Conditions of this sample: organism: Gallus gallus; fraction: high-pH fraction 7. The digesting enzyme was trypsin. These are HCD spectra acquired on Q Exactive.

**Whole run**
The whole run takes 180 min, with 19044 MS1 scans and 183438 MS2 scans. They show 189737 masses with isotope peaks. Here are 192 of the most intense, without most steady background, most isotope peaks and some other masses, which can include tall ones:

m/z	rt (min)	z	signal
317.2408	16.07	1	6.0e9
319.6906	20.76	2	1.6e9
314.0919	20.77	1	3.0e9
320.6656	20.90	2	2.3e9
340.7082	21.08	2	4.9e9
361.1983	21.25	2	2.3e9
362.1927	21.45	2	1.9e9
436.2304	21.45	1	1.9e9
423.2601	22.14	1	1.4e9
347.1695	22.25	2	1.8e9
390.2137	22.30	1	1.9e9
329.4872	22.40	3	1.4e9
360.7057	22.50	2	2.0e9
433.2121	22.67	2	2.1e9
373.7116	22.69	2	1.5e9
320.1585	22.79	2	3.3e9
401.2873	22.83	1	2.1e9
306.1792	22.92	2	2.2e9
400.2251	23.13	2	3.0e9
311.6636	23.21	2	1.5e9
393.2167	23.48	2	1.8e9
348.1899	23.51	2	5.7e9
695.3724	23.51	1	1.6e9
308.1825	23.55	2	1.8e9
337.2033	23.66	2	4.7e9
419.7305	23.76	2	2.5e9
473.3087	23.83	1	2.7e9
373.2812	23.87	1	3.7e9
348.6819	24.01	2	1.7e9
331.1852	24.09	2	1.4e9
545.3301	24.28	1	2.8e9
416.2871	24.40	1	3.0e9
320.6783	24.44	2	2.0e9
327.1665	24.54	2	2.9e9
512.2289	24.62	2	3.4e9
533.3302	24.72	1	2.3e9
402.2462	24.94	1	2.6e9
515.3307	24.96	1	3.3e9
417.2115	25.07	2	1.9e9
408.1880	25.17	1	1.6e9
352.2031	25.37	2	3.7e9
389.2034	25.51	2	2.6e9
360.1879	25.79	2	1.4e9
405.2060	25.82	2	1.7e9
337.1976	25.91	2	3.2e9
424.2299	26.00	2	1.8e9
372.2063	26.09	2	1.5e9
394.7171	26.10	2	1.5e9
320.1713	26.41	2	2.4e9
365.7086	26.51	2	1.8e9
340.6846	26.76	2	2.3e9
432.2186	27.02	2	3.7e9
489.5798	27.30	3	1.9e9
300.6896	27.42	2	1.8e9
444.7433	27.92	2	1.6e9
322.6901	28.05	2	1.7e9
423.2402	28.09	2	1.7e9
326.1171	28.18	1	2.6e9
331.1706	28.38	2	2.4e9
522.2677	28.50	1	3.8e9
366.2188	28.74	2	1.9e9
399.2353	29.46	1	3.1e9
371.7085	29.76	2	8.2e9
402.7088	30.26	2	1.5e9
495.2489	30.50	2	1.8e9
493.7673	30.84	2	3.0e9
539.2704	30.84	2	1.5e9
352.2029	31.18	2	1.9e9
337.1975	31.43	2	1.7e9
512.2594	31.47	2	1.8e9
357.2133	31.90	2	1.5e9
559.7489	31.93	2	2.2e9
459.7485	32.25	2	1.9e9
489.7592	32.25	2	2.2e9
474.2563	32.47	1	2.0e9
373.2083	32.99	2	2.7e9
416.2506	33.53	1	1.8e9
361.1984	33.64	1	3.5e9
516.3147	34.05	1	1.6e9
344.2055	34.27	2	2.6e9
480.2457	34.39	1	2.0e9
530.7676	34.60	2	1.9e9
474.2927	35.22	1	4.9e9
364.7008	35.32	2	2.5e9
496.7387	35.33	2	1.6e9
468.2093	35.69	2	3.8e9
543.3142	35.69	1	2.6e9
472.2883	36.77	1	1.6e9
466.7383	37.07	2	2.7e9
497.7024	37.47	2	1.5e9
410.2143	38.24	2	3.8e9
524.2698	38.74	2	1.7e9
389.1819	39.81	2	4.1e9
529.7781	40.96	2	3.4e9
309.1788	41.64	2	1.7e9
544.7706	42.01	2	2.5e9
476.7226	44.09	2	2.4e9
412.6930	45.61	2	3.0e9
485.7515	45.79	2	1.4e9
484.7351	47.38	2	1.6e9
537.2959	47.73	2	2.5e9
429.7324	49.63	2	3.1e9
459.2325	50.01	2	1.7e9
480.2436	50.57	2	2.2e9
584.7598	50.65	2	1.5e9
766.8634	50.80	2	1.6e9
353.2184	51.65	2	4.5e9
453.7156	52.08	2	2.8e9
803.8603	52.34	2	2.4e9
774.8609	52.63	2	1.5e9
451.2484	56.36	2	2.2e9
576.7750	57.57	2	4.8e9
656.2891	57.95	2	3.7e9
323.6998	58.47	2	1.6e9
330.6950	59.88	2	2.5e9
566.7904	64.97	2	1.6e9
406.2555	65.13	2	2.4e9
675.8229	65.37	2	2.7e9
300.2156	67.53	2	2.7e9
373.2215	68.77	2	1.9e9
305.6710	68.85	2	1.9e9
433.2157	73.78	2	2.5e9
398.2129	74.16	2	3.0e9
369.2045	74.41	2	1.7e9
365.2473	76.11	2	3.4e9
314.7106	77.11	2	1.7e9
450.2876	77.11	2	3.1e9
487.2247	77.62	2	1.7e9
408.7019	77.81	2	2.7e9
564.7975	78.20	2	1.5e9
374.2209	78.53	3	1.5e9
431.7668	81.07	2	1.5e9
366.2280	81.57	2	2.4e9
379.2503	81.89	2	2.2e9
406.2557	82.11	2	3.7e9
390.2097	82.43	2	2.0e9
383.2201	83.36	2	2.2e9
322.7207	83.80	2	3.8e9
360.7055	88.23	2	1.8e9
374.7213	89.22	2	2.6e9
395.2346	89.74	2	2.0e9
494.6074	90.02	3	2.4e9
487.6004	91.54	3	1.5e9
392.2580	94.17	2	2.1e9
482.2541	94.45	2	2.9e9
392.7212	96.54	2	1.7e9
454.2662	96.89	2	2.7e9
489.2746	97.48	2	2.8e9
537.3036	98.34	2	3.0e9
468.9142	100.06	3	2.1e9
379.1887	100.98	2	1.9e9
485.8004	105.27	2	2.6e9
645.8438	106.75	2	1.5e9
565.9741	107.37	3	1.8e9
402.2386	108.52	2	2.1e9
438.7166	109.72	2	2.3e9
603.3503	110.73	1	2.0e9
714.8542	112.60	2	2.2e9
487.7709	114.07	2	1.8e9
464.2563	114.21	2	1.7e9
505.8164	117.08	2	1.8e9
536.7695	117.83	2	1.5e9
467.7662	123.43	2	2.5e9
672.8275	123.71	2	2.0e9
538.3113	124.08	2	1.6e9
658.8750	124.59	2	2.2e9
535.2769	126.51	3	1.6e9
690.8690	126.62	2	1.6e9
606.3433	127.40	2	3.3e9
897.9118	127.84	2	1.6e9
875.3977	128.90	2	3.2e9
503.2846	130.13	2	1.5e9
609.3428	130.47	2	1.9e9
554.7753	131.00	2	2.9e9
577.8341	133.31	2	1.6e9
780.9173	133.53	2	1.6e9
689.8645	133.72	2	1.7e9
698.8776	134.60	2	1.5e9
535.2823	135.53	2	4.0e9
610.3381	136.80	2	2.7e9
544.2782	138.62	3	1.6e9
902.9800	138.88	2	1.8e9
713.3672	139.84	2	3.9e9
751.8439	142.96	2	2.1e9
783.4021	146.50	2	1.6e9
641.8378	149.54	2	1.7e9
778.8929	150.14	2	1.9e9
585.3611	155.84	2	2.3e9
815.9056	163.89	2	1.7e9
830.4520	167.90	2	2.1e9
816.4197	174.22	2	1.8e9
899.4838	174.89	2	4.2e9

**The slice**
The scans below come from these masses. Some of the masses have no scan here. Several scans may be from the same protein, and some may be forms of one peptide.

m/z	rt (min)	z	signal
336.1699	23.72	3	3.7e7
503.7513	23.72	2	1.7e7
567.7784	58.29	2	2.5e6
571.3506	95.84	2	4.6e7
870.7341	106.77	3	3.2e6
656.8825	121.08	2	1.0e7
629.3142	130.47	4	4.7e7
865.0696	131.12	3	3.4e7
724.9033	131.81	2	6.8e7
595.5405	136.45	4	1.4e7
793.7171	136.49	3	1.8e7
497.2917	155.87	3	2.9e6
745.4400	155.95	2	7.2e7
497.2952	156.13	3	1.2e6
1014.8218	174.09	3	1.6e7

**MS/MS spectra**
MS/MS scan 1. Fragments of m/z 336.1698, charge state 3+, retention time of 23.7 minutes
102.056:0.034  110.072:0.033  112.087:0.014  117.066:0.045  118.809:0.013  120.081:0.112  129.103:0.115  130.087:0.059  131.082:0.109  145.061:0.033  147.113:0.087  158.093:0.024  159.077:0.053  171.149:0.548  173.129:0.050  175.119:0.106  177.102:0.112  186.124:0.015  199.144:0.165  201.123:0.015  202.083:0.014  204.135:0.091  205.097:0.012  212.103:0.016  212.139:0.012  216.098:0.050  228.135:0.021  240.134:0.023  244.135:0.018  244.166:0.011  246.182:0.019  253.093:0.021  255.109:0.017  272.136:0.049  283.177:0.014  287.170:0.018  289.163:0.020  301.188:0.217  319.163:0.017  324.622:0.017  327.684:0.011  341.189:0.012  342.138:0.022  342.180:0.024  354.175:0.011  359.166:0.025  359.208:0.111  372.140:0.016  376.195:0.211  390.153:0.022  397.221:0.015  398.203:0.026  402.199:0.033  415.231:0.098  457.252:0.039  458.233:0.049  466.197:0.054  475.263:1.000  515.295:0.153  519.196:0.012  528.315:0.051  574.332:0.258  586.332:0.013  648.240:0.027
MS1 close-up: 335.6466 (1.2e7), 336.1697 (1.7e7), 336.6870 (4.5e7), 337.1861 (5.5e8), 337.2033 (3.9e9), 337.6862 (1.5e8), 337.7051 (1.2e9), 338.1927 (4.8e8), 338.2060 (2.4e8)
First choice: DHHEEIVK
Reliability: 90%
Alternative assignments: none found
From: IQ motif containing GTPase activating protein 2 (IQGAP2, A0A8V0Y7K9)
Assigned peaks:
* 102.06 = Imm-E
* 110.07 = Imm-H
* 129.10 = y1-H2O
* 130.09 = y1-NH3
* 147.11 = y1
* 246.18 = y2
* 253.09 = b2
* 324.62 = b5^2+
* 372.14 = b3-H2O
* 390.15 = b3
* 519.20 = b4
* 648.24 = b5

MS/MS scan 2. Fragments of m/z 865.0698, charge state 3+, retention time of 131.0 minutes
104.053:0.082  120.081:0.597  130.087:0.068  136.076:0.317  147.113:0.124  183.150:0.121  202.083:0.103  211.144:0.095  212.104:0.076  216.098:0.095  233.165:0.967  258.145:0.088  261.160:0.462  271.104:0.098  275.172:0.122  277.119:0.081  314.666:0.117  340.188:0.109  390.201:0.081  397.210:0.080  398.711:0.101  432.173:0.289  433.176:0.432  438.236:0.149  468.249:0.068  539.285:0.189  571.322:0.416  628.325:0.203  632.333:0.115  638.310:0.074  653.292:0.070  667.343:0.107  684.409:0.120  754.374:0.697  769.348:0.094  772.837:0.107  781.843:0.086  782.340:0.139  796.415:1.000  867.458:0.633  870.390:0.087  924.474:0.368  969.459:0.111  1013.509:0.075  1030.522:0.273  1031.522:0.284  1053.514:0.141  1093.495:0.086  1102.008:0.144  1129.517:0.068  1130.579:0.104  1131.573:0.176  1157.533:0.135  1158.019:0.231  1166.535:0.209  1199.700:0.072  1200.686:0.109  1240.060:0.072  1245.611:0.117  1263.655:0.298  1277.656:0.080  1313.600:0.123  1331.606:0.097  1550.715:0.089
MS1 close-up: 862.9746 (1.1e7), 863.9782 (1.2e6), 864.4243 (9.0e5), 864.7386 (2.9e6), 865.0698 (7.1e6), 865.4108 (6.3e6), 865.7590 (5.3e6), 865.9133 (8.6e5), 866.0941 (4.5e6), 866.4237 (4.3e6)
First choice: LFEGESEHLSSMNTYLSQTYQK selected as M+1
Reliability: 99%
Alternative assignments: none found
From: IQ motif containing GTPase activating protein 2 (IQGAP2, A0A8V0Y7K9)
Assigned peaks:
* 104.05 = Imm-M
* 120.08 = Imm-F
* 130.09 = y1-NH3
* 136.08 = Imm-Y
* 147.11 = y1
* 216.10 = internal-NT
* 233.17 = a2
* 258.15 = y2-NH3
* 261.16 = b2
* 275.17 = y2
* 277.12 = internal-FE
* 390.20 = b3
* 438.24 = y3
* 539.29 = y4
* 667.34 = y5
* 754.37 = y6
* 772.84 = b14-H2O^2+
* 781.84 = b14^2+
* 782.34 = b14^2+ isotope
* 867.46 = y7
* 1030.52 = y8
* 1031.52 = y8 isotope
* 1093.50 = y19-NH3^2+
* 1102.01 = y19^2+
* 1129.52 = b10
* 1131.57 = y9
* 1158.02 = y20-NH3^2+
* 1166.54 = y20^2+
* 1240.06 = y21^2+
* 1245.61 = y10
* 1550.72 = y13

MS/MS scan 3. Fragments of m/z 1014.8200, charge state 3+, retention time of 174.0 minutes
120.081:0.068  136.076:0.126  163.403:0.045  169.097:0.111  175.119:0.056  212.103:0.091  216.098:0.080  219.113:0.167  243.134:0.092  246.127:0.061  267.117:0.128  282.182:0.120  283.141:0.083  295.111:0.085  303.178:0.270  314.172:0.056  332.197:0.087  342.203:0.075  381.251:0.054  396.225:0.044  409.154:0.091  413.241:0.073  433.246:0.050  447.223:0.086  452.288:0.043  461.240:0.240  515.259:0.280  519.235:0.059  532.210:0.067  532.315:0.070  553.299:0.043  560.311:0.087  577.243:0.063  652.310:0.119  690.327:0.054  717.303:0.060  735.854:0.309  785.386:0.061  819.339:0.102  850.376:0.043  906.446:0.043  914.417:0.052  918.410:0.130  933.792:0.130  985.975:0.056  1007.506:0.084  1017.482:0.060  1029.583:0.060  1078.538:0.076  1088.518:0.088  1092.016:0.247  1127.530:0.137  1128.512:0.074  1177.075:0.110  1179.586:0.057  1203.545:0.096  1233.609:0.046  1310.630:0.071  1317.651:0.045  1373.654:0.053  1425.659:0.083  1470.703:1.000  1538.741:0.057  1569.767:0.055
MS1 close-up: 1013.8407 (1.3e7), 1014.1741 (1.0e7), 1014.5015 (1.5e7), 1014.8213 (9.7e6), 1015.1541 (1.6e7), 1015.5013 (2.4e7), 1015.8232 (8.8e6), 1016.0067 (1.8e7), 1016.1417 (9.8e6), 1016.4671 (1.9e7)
First choice: YMNPAIVAPDGFDIIDMTAGGQIHPDQR
Reliability: 99%
Alternative assignments: none found
From: IQ motif containing GTPase activating protein 2 (IQGAP2, A0A8V0Y7K9)
Assigned peaks:
* 120.08 = Imm-F
* 136.08 = Imm-Y
* 175.12 = y1
* 267.12 = a2
* 282.18 = internal-PAI
* 283.14 = internal-NPA
* 295.11 = b2
* 303.18 = y2
* 342.20 = internal-DII
* 381.25 = internal-PAIV
* 396.23 = internal-NPAI
* 409.15 = b3
* 452.29 = internal-PAIVA
* 515.26 = y4
* 577.24 = b5
* 652.31 = y5
* 690.33 = b6
* 985.98 = y18^2+
* 1007.51 = y9
* 1078.54 = y10
* 1092.02 = y20^2+
* 1127.53 = y21^2+
* 1177.08 = y22^2+
* 1179.59 = y11
* 1233.61 = y23^2+
* 1310.63 = y12
* 1317.65 = y25^2+
* 1425.66 = y13
* 1538.74 = y14

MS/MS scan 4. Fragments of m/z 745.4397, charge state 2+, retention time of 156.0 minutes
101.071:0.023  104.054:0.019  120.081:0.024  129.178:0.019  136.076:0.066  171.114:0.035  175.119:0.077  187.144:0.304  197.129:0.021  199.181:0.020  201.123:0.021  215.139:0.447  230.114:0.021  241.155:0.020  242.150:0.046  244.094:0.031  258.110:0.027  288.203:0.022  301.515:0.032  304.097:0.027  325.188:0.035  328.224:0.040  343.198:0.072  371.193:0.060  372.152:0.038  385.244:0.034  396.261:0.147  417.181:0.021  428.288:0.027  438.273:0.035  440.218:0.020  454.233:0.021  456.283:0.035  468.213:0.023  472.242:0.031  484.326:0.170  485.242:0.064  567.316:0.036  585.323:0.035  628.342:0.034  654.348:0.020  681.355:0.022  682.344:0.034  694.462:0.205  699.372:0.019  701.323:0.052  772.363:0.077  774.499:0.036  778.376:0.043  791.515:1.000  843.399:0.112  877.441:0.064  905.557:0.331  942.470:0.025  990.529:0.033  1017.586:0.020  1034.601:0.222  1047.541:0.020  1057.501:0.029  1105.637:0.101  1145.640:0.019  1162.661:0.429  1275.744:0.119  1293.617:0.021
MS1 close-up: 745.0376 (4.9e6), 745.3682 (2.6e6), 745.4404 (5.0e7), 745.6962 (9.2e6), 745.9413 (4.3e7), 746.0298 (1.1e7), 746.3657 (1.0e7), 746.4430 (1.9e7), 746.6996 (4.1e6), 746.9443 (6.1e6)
First choice: TLIGAENPPLPVLR
Reliability: 99%
Alternative assignments: none found
From: IQ motif containing GTPase activating protein 2 (IQGAP2, A0A8V0Y7K9)
Assigned peaks:
* 171.11 = internal-IG
* 175.12 = y1
* 187.14 = a2
* 197.13 = b2-H2O
* 215.14 = b2
* 242.15 = internal-IGA
* 244.09 = internal-EN
* 258.11 = internal-GAE
* 288.20 = y2
* 328.22 = b3
* 371.19 = internal-IGAE
* 372.15 = internal-GAEN
* 385.24 = b4
* 396.26 = y7^2+
* 428.29 = a5
* 438.27 = b5-H2O
* 456.28 = b5
* 484.33 = y4
* 567.32 = b6-H2O
* 585.32 = b6
* 681.36 = b7-H2O
* 682.34 = b7-NH3
* 694.46 = y6
* 699.37 = b7
* 791.52 = y7
* 905.56 = y8
* 1034.60 = y9
* 1105.64 = y10
* 1145.64 = y11-NH3
* 1162.66 = y11
* 1275.74 = y12

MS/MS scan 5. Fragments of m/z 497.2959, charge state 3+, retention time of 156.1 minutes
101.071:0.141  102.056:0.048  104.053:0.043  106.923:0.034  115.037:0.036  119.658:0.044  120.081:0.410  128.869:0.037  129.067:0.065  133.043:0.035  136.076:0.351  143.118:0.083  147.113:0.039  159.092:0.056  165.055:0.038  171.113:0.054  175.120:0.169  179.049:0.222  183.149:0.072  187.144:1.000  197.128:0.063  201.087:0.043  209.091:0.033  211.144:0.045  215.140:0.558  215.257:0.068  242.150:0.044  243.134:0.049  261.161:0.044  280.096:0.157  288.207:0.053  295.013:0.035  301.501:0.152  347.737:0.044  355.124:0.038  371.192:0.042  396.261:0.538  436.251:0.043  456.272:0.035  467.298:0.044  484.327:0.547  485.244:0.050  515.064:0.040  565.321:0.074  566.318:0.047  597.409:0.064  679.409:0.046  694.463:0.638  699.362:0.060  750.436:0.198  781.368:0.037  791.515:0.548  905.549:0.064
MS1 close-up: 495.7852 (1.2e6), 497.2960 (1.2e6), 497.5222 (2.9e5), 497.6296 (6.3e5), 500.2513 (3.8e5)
Same neutral mass as scan 4, in a different charge state and at about the same time. Recurring here: scan 4's b7, y1, y2, y4, y6, y7, y7^2+ and y8.
First choice: TLIGAENPPLPVLR
Reliability: 99%
Alternative assignments: none found
From: IQ motif containing GTPase activating protein 2 (IQGAP2, A0A8V0Y7K9)
Assigned peaks:
* 101.07 = internal-GA-CO
* 102.06 = Imm-E
* 129.07 = internal-GA
* 143.12 = internal-IG-CO
* 171.11 = internal-IG
* 175.12 = y1
* 183.15 = internal-PL-CO
* 187.14 = a2
* 197.13 = b2-H2O
* 201.09 = internal-AE
* 211.14 = internal-PL
* 215.14 = b2
* 242.15 = internal-IGA
* 288.21 = y2
* 347.74 = y6^2+
* 371.19 = internal-IGAE
* 396.26 = y7^2+
* 467.30 = y4-NH3
* 484.33 = y4
* 597.41 = y5
* 694.46 = y6
* 699.36 = b7
* 791.52 = y7
* 905.55 = y8

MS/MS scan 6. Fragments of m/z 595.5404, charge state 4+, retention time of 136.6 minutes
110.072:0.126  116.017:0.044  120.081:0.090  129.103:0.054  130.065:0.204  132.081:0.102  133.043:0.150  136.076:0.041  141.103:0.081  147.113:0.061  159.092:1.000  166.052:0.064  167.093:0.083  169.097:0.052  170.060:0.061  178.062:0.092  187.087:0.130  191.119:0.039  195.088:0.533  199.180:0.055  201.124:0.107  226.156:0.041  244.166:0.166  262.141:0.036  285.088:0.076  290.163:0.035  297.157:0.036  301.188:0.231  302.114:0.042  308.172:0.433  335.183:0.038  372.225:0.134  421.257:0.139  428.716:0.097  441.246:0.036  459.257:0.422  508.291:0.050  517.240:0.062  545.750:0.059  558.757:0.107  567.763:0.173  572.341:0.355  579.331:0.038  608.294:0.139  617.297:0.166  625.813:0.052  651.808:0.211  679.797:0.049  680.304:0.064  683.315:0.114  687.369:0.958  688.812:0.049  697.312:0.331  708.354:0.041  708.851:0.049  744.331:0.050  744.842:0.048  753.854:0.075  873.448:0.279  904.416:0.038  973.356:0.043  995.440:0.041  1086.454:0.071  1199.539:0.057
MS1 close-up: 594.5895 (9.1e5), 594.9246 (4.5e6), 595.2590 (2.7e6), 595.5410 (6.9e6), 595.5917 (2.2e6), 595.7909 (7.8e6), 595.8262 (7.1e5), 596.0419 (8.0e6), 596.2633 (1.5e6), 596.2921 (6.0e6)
First choice: GHLLSASDDHTVC(+57.02)LWDISAGPK
Reliability: 99%
Alternative assignments: none found
From: Histone-binding protein RBBP7 (RBBP7, Q9I8G9)
Assigned peaks:
* 110.07 = Imm-H
* 129.10 = y1-H2O
* 133.04 = Imm-C(cam)
* 147.11 = y1
* 159.09 = Imm-W
* 167.09 = a2
* 195.09 = b2
* 201.12 = internal-LS
* 226.16 = y2-H2O
* 244.17 = y2
* 290.16 = b6^2+
* 301.19 = y3
* 302.11 = internal-WD
* 308.17 = b3
* 335.18 = y7-H2O^2+
* 372.23 = y4
* 421.26 = b4
* 428.72 = y8-NH3^2+
* 441.25 = y5-H2O
* 459.26 = y5
* 508.29 = b5
* 517.24 = b10^2+
* 558.76 = b11-H2O^2+
* 567.76 = b11^2+
* 572.34 = y6
* 579.33 = b6
* 608.29 = b12-H2O^2+
* 617.30 = b12^2+
* 687.37 = y7
* 697.31 = b13^2+
* 753.85 = b14^2+
* 873.45 = y8
* 904.42 = b16^2+

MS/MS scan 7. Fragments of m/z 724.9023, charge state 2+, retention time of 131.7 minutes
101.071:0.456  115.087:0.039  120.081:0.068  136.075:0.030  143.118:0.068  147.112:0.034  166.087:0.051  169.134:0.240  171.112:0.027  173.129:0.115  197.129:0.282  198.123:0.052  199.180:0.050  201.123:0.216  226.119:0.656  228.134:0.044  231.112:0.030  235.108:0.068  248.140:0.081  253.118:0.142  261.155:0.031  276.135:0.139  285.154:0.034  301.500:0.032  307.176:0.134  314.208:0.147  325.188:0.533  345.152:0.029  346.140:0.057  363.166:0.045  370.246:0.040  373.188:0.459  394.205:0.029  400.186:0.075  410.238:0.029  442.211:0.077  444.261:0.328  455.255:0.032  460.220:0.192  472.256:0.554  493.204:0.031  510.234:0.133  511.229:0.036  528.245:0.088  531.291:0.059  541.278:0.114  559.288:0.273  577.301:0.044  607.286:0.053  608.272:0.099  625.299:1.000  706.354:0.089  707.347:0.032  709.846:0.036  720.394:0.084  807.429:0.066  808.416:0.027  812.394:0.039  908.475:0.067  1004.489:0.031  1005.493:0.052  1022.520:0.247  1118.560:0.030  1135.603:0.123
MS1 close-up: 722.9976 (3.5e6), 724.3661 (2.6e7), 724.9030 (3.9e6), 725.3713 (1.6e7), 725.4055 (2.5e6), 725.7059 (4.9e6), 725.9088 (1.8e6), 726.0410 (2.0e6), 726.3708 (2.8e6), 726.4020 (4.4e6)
First choice: SLIINTSPVDVYK
Reliability: 99%
Alternative assignments: none found
From: IQ motif containing GTPase activating protein 2 (IQGAP2, A0A8V0Y7K9)
Assigned peaks:
* 136.08 = Imm-Y
* 147.11 = y1
* 173.13 = a2
* 201.12 = b2
* 314.21 = b3
* 720.39 = y6
* 807.43 = y7
* 908.48 = y8
* 1005.49 = y9-NH3
* 1022.52 = y9
* 1135.60 = y10

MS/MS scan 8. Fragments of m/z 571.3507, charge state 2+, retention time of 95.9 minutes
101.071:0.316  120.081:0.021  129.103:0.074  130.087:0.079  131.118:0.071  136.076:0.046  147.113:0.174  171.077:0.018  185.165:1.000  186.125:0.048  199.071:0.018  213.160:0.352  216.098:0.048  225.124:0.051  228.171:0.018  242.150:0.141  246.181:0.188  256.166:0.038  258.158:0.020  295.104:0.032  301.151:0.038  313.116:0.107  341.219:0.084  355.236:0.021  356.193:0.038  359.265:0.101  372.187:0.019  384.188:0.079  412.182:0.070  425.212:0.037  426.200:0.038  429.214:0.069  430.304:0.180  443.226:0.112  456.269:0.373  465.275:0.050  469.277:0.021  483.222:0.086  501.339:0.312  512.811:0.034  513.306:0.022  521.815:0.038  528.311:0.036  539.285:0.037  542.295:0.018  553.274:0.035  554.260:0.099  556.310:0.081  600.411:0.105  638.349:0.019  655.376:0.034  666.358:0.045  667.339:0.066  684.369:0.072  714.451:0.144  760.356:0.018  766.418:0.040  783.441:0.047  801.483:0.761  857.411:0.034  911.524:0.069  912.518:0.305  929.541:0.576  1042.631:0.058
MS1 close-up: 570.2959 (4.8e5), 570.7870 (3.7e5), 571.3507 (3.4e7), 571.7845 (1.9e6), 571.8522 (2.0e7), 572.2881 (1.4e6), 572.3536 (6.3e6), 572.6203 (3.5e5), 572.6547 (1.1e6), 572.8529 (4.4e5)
First choice: VLQSNVAAIVK
Reliability: 99%
Alternative assignments: none found
From: IQ motif containing GTPase activating protein 2 (IQGAP2, A0A8V0Y7K9)
Assigned peaks:
* 101.07 = Imm-Q
* 129.10 = y1-H2O
* 130.09 = y1-NH3
* 147.11 = y1
* 185.17 = a2
* 213.16 = b2
* 216.10 = internal-QS
* 228.17 = y2-H2O
* 242.15 = internal-LQ
* 246.18 = y2
* 256.17 = internal-AAI
* 301.15 = internal-SNV
* 341.22 = b3
* 355.24 = internal-VAAI
* 356.19 = internal-NVAA
* 359.27 = y3
* 372.19 = internal-SNVA
* 430.30 = y4
* 443.23 = internal-LQSN
* 456.27 = y9-H2O^2+
* 465.28 = y9^2+
* 501.34 = y5
* 512.81 = y10-H2O^2+
* 513.31 = y10-NH3^2+
* 521.82 = y10^2+
* 542.30 = b5
* 600.41 = y6
* 714.45 = y7
* 783.44 = b8
* 801.48 = y8
* 911.52 = y9-H2O
* 912.52 = y9-NH3
* 929.54 = y9
* 1042.63 = y10

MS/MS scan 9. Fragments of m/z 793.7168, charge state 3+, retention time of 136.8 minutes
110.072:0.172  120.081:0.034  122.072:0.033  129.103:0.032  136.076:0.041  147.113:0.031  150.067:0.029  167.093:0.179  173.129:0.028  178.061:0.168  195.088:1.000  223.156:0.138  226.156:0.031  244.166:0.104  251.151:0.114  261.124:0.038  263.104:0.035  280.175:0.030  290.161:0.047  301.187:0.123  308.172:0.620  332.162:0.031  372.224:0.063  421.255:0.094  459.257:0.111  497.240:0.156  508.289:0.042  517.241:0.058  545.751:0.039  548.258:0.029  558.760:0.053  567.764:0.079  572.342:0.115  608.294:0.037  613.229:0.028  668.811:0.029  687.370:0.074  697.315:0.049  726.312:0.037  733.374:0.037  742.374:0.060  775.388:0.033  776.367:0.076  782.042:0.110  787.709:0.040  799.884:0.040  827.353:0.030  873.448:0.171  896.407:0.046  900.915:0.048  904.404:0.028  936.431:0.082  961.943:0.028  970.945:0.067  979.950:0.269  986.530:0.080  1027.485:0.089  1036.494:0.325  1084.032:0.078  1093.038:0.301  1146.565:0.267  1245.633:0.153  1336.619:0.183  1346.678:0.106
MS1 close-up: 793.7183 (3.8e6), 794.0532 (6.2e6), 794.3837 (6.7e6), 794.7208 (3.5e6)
The same neutral mass as scan 6, in a different charge state and at about the same time. Recurring here: scan 6's y1, y2, y3, y4, y5, y6, y7 and y8.
First choice: GHLLSASDDHTVC(+57.02)LWDISAGPK
Reliability: 99%
Alternative assignments: none found
From: Histone-binding protein RBBP7 (RBBP7, Q9I8G9)
Assigned peaks:
* 110.07 = Imm-H
* 129.10 = y1-H2O
* 147.11 = y1
* 167.09 = a2
* 195.09 = b2
* 223.16 = internal-HL-CO
* 226.16 = y2-H2O
* 244.17 = y2
* 251.15 = internal-HL
* 280.18 = a3
* 301.19 = y3
* 308.17 = b3
* 372.22 = y4
* 421.26 = b4
* 459.26 = y5
* 508.29 = b5
* 517.24 = b10^2+
* 558.76 = b11-H2O^2+
* 567.76 = b11^2+
* 572.34 = y6
* 608.29 = b12-H2O^2+
* 687.37 = y7
* 697.32 = b13^2+
* 733.37 = y13-H2O^2+
* 742.37 = y13^2+
* 787.71 = parent-H2O^3+
* 799.88 = y14^2+
* 873.45 = y8
* 896.41 = b9
* 900.92 = y16^2+
* 904.40 = b16^2+
* 936.43 = y17^2+
* 970.95 = y18-H2O^2+
* 979.95 = y18^2+
* 986.53 = y9
* 1027.49 = y19-H2O^2+
* 1036.49 = y19^2+
* 1084.03 = y20-H2O^2+
* 1093.04 = y20^2+
* 1146.57 = y10
* 1245.63 = y11
* 1346.68 = y12

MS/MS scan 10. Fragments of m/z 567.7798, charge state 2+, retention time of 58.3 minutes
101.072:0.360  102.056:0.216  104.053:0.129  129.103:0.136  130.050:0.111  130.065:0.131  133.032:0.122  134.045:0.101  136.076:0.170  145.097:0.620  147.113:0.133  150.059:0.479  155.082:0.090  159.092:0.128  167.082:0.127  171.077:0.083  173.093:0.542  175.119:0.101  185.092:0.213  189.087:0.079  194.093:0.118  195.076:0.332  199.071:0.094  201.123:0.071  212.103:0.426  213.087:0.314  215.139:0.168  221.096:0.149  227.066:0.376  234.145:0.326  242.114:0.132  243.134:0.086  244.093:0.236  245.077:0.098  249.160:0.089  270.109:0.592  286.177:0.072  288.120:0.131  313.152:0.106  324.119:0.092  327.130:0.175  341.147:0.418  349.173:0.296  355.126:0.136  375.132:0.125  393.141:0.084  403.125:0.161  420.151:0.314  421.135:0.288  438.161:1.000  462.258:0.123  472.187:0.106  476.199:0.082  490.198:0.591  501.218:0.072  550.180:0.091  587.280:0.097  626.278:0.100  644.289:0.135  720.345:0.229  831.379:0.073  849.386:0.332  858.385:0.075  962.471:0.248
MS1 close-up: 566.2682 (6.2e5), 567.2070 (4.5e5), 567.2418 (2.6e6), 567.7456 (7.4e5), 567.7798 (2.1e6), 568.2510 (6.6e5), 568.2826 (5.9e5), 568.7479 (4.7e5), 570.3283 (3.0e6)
First choice: TALEEEIN(+0.98)SK
Reliability: 99%
Alternative assignments: none found
From: IQ motif containing GTPase activating protein 2 (IQGAP2, A0A8V0Y7K9)
Assigned peaks:
* 102.06 = Imm-E
* 129.10 = y1-H2O
* 145.10 = a2
* 147.11 = y1
* 155.08 = b2-H2O
* 173.09 = b2
* 234.15 = y2
* 286.18 = b3
* 349.17 = y3
* 462.26 = y4
* 501.22 = internal-LEEE
* 720.35 = y6
* 831.38 = y7-H2O
* 849.39 = y7
* 962.47 = y8

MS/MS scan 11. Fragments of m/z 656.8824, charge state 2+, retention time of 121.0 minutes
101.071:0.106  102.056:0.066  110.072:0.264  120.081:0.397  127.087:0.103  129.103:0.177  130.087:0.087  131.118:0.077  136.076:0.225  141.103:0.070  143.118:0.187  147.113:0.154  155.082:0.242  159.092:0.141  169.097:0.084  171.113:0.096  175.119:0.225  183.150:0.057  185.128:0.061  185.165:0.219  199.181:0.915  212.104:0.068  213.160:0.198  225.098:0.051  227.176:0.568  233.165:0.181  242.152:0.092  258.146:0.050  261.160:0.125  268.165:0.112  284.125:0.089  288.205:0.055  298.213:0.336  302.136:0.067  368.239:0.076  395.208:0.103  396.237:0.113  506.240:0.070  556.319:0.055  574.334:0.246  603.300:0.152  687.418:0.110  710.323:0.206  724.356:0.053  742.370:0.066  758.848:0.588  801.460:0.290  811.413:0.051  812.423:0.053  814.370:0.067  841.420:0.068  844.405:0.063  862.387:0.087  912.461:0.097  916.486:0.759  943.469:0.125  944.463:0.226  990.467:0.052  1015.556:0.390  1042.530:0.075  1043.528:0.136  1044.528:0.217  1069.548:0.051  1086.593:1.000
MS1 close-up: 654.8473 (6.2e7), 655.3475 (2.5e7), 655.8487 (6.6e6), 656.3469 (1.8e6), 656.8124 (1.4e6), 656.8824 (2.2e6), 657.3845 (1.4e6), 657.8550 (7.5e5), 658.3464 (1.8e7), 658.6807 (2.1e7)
First choice: LIAVDNINTAIR
Reliability: 99%
Alternative assignments: none found
From: IQ motif containing GTPase activating protein 2 (IQGAP2, A0A8V0Y7K9)
Assigned peaks:
* 143.12 = internal-AV-CO
* 171.11 = internal-AV
* 175.12 = y1
* 185.13 = internal-IA
* 199.18 = a2
* 227.18 = b2
* 288.21 = y2
* 298.21 = b3
* 556.32 = y5-H2O
* 574.33 = y5
* 687.42 = y6
* 801.46 = y7
* 916.49 = y8
* 1015.56 = y9
* 1086.59 = y10

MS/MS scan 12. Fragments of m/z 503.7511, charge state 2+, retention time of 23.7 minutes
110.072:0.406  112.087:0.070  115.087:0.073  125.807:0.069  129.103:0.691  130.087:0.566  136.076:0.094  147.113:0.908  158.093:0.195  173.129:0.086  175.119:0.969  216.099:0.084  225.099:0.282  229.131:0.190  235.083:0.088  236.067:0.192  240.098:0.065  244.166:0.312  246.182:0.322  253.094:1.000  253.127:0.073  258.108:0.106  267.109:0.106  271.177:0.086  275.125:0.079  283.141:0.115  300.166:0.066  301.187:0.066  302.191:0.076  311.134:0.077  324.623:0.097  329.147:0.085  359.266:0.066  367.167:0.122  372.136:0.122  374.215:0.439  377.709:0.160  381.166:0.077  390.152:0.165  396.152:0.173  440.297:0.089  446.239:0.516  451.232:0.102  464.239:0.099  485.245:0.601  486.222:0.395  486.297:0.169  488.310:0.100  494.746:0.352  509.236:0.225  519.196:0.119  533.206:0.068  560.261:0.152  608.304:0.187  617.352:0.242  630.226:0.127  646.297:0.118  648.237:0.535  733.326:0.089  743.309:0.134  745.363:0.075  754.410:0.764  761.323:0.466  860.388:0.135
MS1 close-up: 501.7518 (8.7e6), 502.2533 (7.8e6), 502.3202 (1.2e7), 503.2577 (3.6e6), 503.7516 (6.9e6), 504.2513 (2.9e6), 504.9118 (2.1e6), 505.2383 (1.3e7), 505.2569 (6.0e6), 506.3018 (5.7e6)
The same neutral mass as scan 1, at another charge and at about the same time. Shared peaks include scan 1's b2, b3, b4, b5, b5^2+, y1 and y2.
First choice: DHHEEIVK
Reliability: 99%
Alternative assignments: none found
From: IQ motif containing GTPase activating protein 2 (IQGAP2, A0A8V0Y7K9)
Assigned peaks:
* 110.07 = Imm-H
* 129.10 = y1-H2O
* 130.09 = y1-NH3
* 147.11 = y1
* 225.10 = a2
* 235.08 = b2-H2O
* 246.18 = y2
* 253.09 = b2
* 267.11 = internal-HE
* 275.13 = internal-HH
* 324.62 = b5^2+
* 359.27 = y3
* 377.71 = y6^2+
* 381.17 = b6^2+
* 390.15 = b3
* 396.15 = internal-HEE
* 446.24 = y7^2+
* 488.31 = y4
* 494.75 = parent-H2O^2+
* 509.24 = internal-HEEI
* 519.20 = b4
* 617.35 = y5
* 630.23 = b5-H2O
* 648.24 = b5
* 733.33 = a6
* 743.31 = b6-H2O
* 754.41 = y6
* 761.32 = b6
* 860.39 = b7

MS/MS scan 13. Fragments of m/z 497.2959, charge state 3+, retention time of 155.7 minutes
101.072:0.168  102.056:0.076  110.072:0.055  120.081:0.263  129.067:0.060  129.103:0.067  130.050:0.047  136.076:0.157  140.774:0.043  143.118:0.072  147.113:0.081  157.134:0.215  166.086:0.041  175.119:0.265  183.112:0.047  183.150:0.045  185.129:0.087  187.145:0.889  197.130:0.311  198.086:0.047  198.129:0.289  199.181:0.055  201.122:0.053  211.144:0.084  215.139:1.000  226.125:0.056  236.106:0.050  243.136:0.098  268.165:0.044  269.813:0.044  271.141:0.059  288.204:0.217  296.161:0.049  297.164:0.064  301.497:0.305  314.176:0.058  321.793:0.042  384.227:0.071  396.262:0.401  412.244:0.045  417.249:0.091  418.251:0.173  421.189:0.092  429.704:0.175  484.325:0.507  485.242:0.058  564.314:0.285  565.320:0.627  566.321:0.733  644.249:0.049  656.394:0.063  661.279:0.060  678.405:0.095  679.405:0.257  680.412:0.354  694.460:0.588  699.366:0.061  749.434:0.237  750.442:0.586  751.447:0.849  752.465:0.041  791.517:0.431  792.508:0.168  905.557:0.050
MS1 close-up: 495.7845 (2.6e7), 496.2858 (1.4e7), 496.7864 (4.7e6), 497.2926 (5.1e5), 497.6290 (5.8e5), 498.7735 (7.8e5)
The same precursor as scan 5 and at about the same time. The peaks in common include that scan's b7, y1, y2, y4, y6, y7, y7^2+ and y8.
First choice: TLIGAENPPLPVLR
Reliability: 99%
Alternative assignments: none found
From: IQ motif containing GTPase activating protein 2 (IQGAP2, A0A8V0Y7K9)
Assigned peaks:
* 102.06 = Imm-E
* 175.12 = y1
* 187.15 = a2
* 197.13 = b2-H2O
* 215.14 = b2
* 288.20 = y2
* 396.26 = y7^2+
* 484.33 = y4
* 694.46 = y6
* 699.37 = b7
* 791.52 = y7
* 905.56 = y8

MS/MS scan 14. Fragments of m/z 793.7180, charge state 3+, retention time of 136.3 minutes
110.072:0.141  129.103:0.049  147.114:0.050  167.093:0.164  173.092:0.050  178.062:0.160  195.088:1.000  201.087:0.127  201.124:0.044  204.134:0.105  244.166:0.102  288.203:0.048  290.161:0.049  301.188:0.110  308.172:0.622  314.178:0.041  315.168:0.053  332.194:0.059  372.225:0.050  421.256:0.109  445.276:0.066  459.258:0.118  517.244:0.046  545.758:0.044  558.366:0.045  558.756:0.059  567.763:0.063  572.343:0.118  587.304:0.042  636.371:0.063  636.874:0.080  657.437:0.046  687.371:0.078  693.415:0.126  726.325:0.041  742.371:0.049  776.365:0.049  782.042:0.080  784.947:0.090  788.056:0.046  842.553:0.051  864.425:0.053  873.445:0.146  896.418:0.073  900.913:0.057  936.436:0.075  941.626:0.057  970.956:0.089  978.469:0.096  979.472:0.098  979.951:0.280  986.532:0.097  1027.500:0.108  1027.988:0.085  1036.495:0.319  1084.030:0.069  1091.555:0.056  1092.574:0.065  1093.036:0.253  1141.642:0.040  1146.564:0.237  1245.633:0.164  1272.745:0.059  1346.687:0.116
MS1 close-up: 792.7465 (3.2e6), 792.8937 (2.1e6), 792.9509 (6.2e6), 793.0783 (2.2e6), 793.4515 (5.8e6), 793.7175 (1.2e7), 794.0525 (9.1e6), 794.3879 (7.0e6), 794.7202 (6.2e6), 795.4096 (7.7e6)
The same neutral mass as scan 6, at another charge and at about the same time. Shared peaks include that scan's y1, y2, y3, y4, y5, y6, y7 and y8.
First choice: GHLLSASDDHTVC(+57.02)LWDISAGPK
Reliability: 99%
Alternative assignments: none found
From: Histone-binding protein RBBP7 (RBBP7, Q9I8G9)
Assigned peaks:
* 110.07 = Imm-H
* 129.10 = y1-H2O
* 147.11 = y1
* 167.09 = a2
* 195.09 = b2
* 201.12 = internal-LS
* 244.17 = y2
* 301.19 = y3
* 308.17 = b3
* 372.23 = y4
* 421.26 = b4
* 459.26 = y5
* 517.24 = b10^2+
* 558.76 = b11-H2O^2+
* 567.76 = b11^2+
* 572.34 = y6
* 687.37 = y7
* 742.37 = y13^2+
* 873.45 = y8
* 896.42 = b9
* 900.91 = y16^2+
* 936.44 = y17^2+
* 970.96 = y18-H2O^2+
* 979.95 = y18^2+
* 986.53 = y9
* 1027.99 = y19-NH3^2+
* 1036.50 = y19^2+
* 1084.03 = y20-H2O^2+
* 1093.04 = y20^2+
* 1146.56 = y10
* 1245.63 = y11
* 1346.69 = y12

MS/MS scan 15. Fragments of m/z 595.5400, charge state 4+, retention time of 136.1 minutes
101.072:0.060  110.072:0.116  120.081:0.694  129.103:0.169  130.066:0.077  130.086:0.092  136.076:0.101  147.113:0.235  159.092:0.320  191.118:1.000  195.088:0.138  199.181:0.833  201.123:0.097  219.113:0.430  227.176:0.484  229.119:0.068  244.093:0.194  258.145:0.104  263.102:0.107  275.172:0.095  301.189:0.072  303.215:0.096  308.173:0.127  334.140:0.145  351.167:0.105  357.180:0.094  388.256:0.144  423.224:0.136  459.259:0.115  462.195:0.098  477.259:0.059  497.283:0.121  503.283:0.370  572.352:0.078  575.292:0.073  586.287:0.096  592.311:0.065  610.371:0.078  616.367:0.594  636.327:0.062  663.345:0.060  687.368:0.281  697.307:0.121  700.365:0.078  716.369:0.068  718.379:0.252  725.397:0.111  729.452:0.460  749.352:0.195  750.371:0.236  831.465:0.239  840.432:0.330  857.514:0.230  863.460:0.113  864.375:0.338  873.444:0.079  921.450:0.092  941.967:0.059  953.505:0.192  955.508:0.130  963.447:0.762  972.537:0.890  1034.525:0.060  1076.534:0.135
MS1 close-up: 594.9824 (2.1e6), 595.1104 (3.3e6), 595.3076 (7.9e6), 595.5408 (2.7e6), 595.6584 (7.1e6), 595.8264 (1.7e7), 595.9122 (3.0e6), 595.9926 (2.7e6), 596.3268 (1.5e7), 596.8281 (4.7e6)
The same neutral mass as scan 14, in a different charge state and at about the same time. The peaks in common include that scan's b2, b3, y1, y3, y5, y6, y7 and y8.
First choice: GHLLSASDDHTVC(+57.02)LWDISAGPK
Reliability: 90%
Alternative assignments: none found
From: Histone-binding protein RBBP7 (RBBP7, Q9I8G9)
Assigned peaks:
* 110.07 = Imm-H
* 129.10 = y1-H2O
* 130.09 = y1-NH3
* 147.11 = y1
* 159.09 = Imm-W
* 195.09 = b2
* 301.19 = y3
* 308.17 = b3
* 459.26 = y5
* 572.35 = y6
* 687.37 = y7
* 697.31 = b13^2+
* 873.44 = y8
Probable second peptide in the scan: AFDQLLDLQK, charge 2, m/z 595.82; its peaks: b2 219.11, y2 275.17, b3 334.14, y3 388.26, y4 503.28, y5 616.37, y6 729.45, y7 857.51, y8 972.54

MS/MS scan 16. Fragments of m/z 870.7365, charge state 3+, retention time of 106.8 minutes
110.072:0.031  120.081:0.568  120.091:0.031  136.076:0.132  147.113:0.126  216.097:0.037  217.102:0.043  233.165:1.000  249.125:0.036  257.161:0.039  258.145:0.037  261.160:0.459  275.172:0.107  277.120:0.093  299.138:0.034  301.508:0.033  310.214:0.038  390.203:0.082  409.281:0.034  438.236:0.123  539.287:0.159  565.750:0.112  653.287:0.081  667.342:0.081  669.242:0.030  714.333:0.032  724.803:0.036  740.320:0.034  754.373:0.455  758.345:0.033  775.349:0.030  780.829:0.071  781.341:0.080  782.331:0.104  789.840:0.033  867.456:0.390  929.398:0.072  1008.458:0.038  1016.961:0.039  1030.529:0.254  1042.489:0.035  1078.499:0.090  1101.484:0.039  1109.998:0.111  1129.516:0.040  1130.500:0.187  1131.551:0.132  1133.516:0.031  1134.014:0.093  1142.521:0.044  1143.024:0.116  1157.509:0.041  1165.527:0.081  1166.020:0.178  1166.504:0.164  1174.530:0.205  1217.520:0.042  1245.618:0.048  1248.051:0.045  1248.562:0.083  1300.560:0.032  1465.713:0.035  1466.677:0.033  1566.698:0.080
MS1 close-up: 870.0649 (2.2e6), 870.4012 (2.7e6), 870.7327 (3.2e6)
First choice: LFEGESEHLSSM(+15.99)NTYLSQTYQK selected as M+2
Reliability: 99%
Alternative assignments: none found
From: IQ motif containing GTPase activating protein 2 (IQGAP2, A0A8V0Y7K9)
Assigned peaks:
* 110.07 = Imm-H
* 120.08 = Imm-F
* 136.08 = Imm-Y
* 147.11 = y1
* 216.10 = internal-NT
* 233.17 = a2
* 249.13 = internal-FE-CO
* 257.16 = y2-H2O
* 258.15 = y2-NH3
* 261.16 = b2
* 275.17 = y2
* 277.12 = internal-FE
* 390.20 = b3
* 438.24 = y3
* 539.29 = y4
* 667.34 = y5
* 754.37 = y6
* 775.35 = y13-NH3^2+
* 780.83 = b14-H2O^2+
* 781.34 = b14-NH3^2+
* 789.84 = b14^2+
* 867.46 = y7
* 929.40 = b8
* 1008.46 = y17-NH3^2+
* 1016.96 = y17^2+
* 1030.53 = y8
* 1042.49 = b9
* 1101.48 = y19-NH3^2+
* 1110.00 = y19^2+
* 1129.52 = b10
* 1131.55 = y9
* 1142.52 = y20-CH4SO^2+
* 1143.02 = y20-CH4SO^2+ isotope
* 1165.53 = y20-H2O^2+
* 1166.02 = y20-NH3^2+
* 1174.53 = y20^2+
* 1245.62 = y10
* 1248.05 = y21^2+
* 1248.56 = y21^2+ isotope
* 1566.70 = y13

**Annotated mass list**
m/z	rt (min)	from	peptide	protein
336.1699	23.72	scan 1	DHHEEIVK	IQGAP2
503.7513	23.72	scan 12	DHHEEIVK	IQGAP2
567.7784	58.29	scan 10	TALEEEIN(+0.98)SK	IQGAP2
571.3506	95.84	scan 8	VLQSNVAAIVK	IQGAP2
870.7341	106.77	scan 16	LFEGESEHLSSM(+15.99)NTYLSQTYQK selected as M+2	IQGAP2
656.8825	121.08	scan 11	LIAVDNINTAIR	IQGAP2
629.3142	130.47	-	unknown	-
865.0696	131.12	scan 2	LFEGESEHLSSMNTYLSQTYQK selected as M+1	IQGAP2
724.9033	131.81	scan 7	SLIINTSPVDVYK	IQGAP2
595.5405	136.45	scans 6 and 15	GHLLSASDDHTVC(+57.02)LWDISAGPK	RBBP7
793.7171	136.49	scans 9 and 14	GHLLSASDDHTVC(+57.02)LWDISAGPK	RBBP7
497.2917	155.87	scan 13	TLIGAENPPLPVLR	IQGAP2
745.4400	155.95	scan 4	TLIGAENPPLPVLR	IQGAP2
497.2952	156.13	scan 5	TLIGAENPPLPVLR	IQGAP2
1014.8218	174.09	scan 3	YMNPAIVAPDGFDIIDMTAGGQIHPDQR	IQGAP2

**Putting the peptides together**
- Scans 1, 2, 3, 4, 5, 7, 8, 10, 11, 12, 13 and 16: 8 peptides of IQ motif containing GTPase activating protein 2 (IQGAP2, A0A8V0Y7K9). These scans cover residues 389-400, 799-809, 832-839, 855-868, 1024-1033, 1080-1092, 1191-1218 and 1236-1257 of its 1660 residues.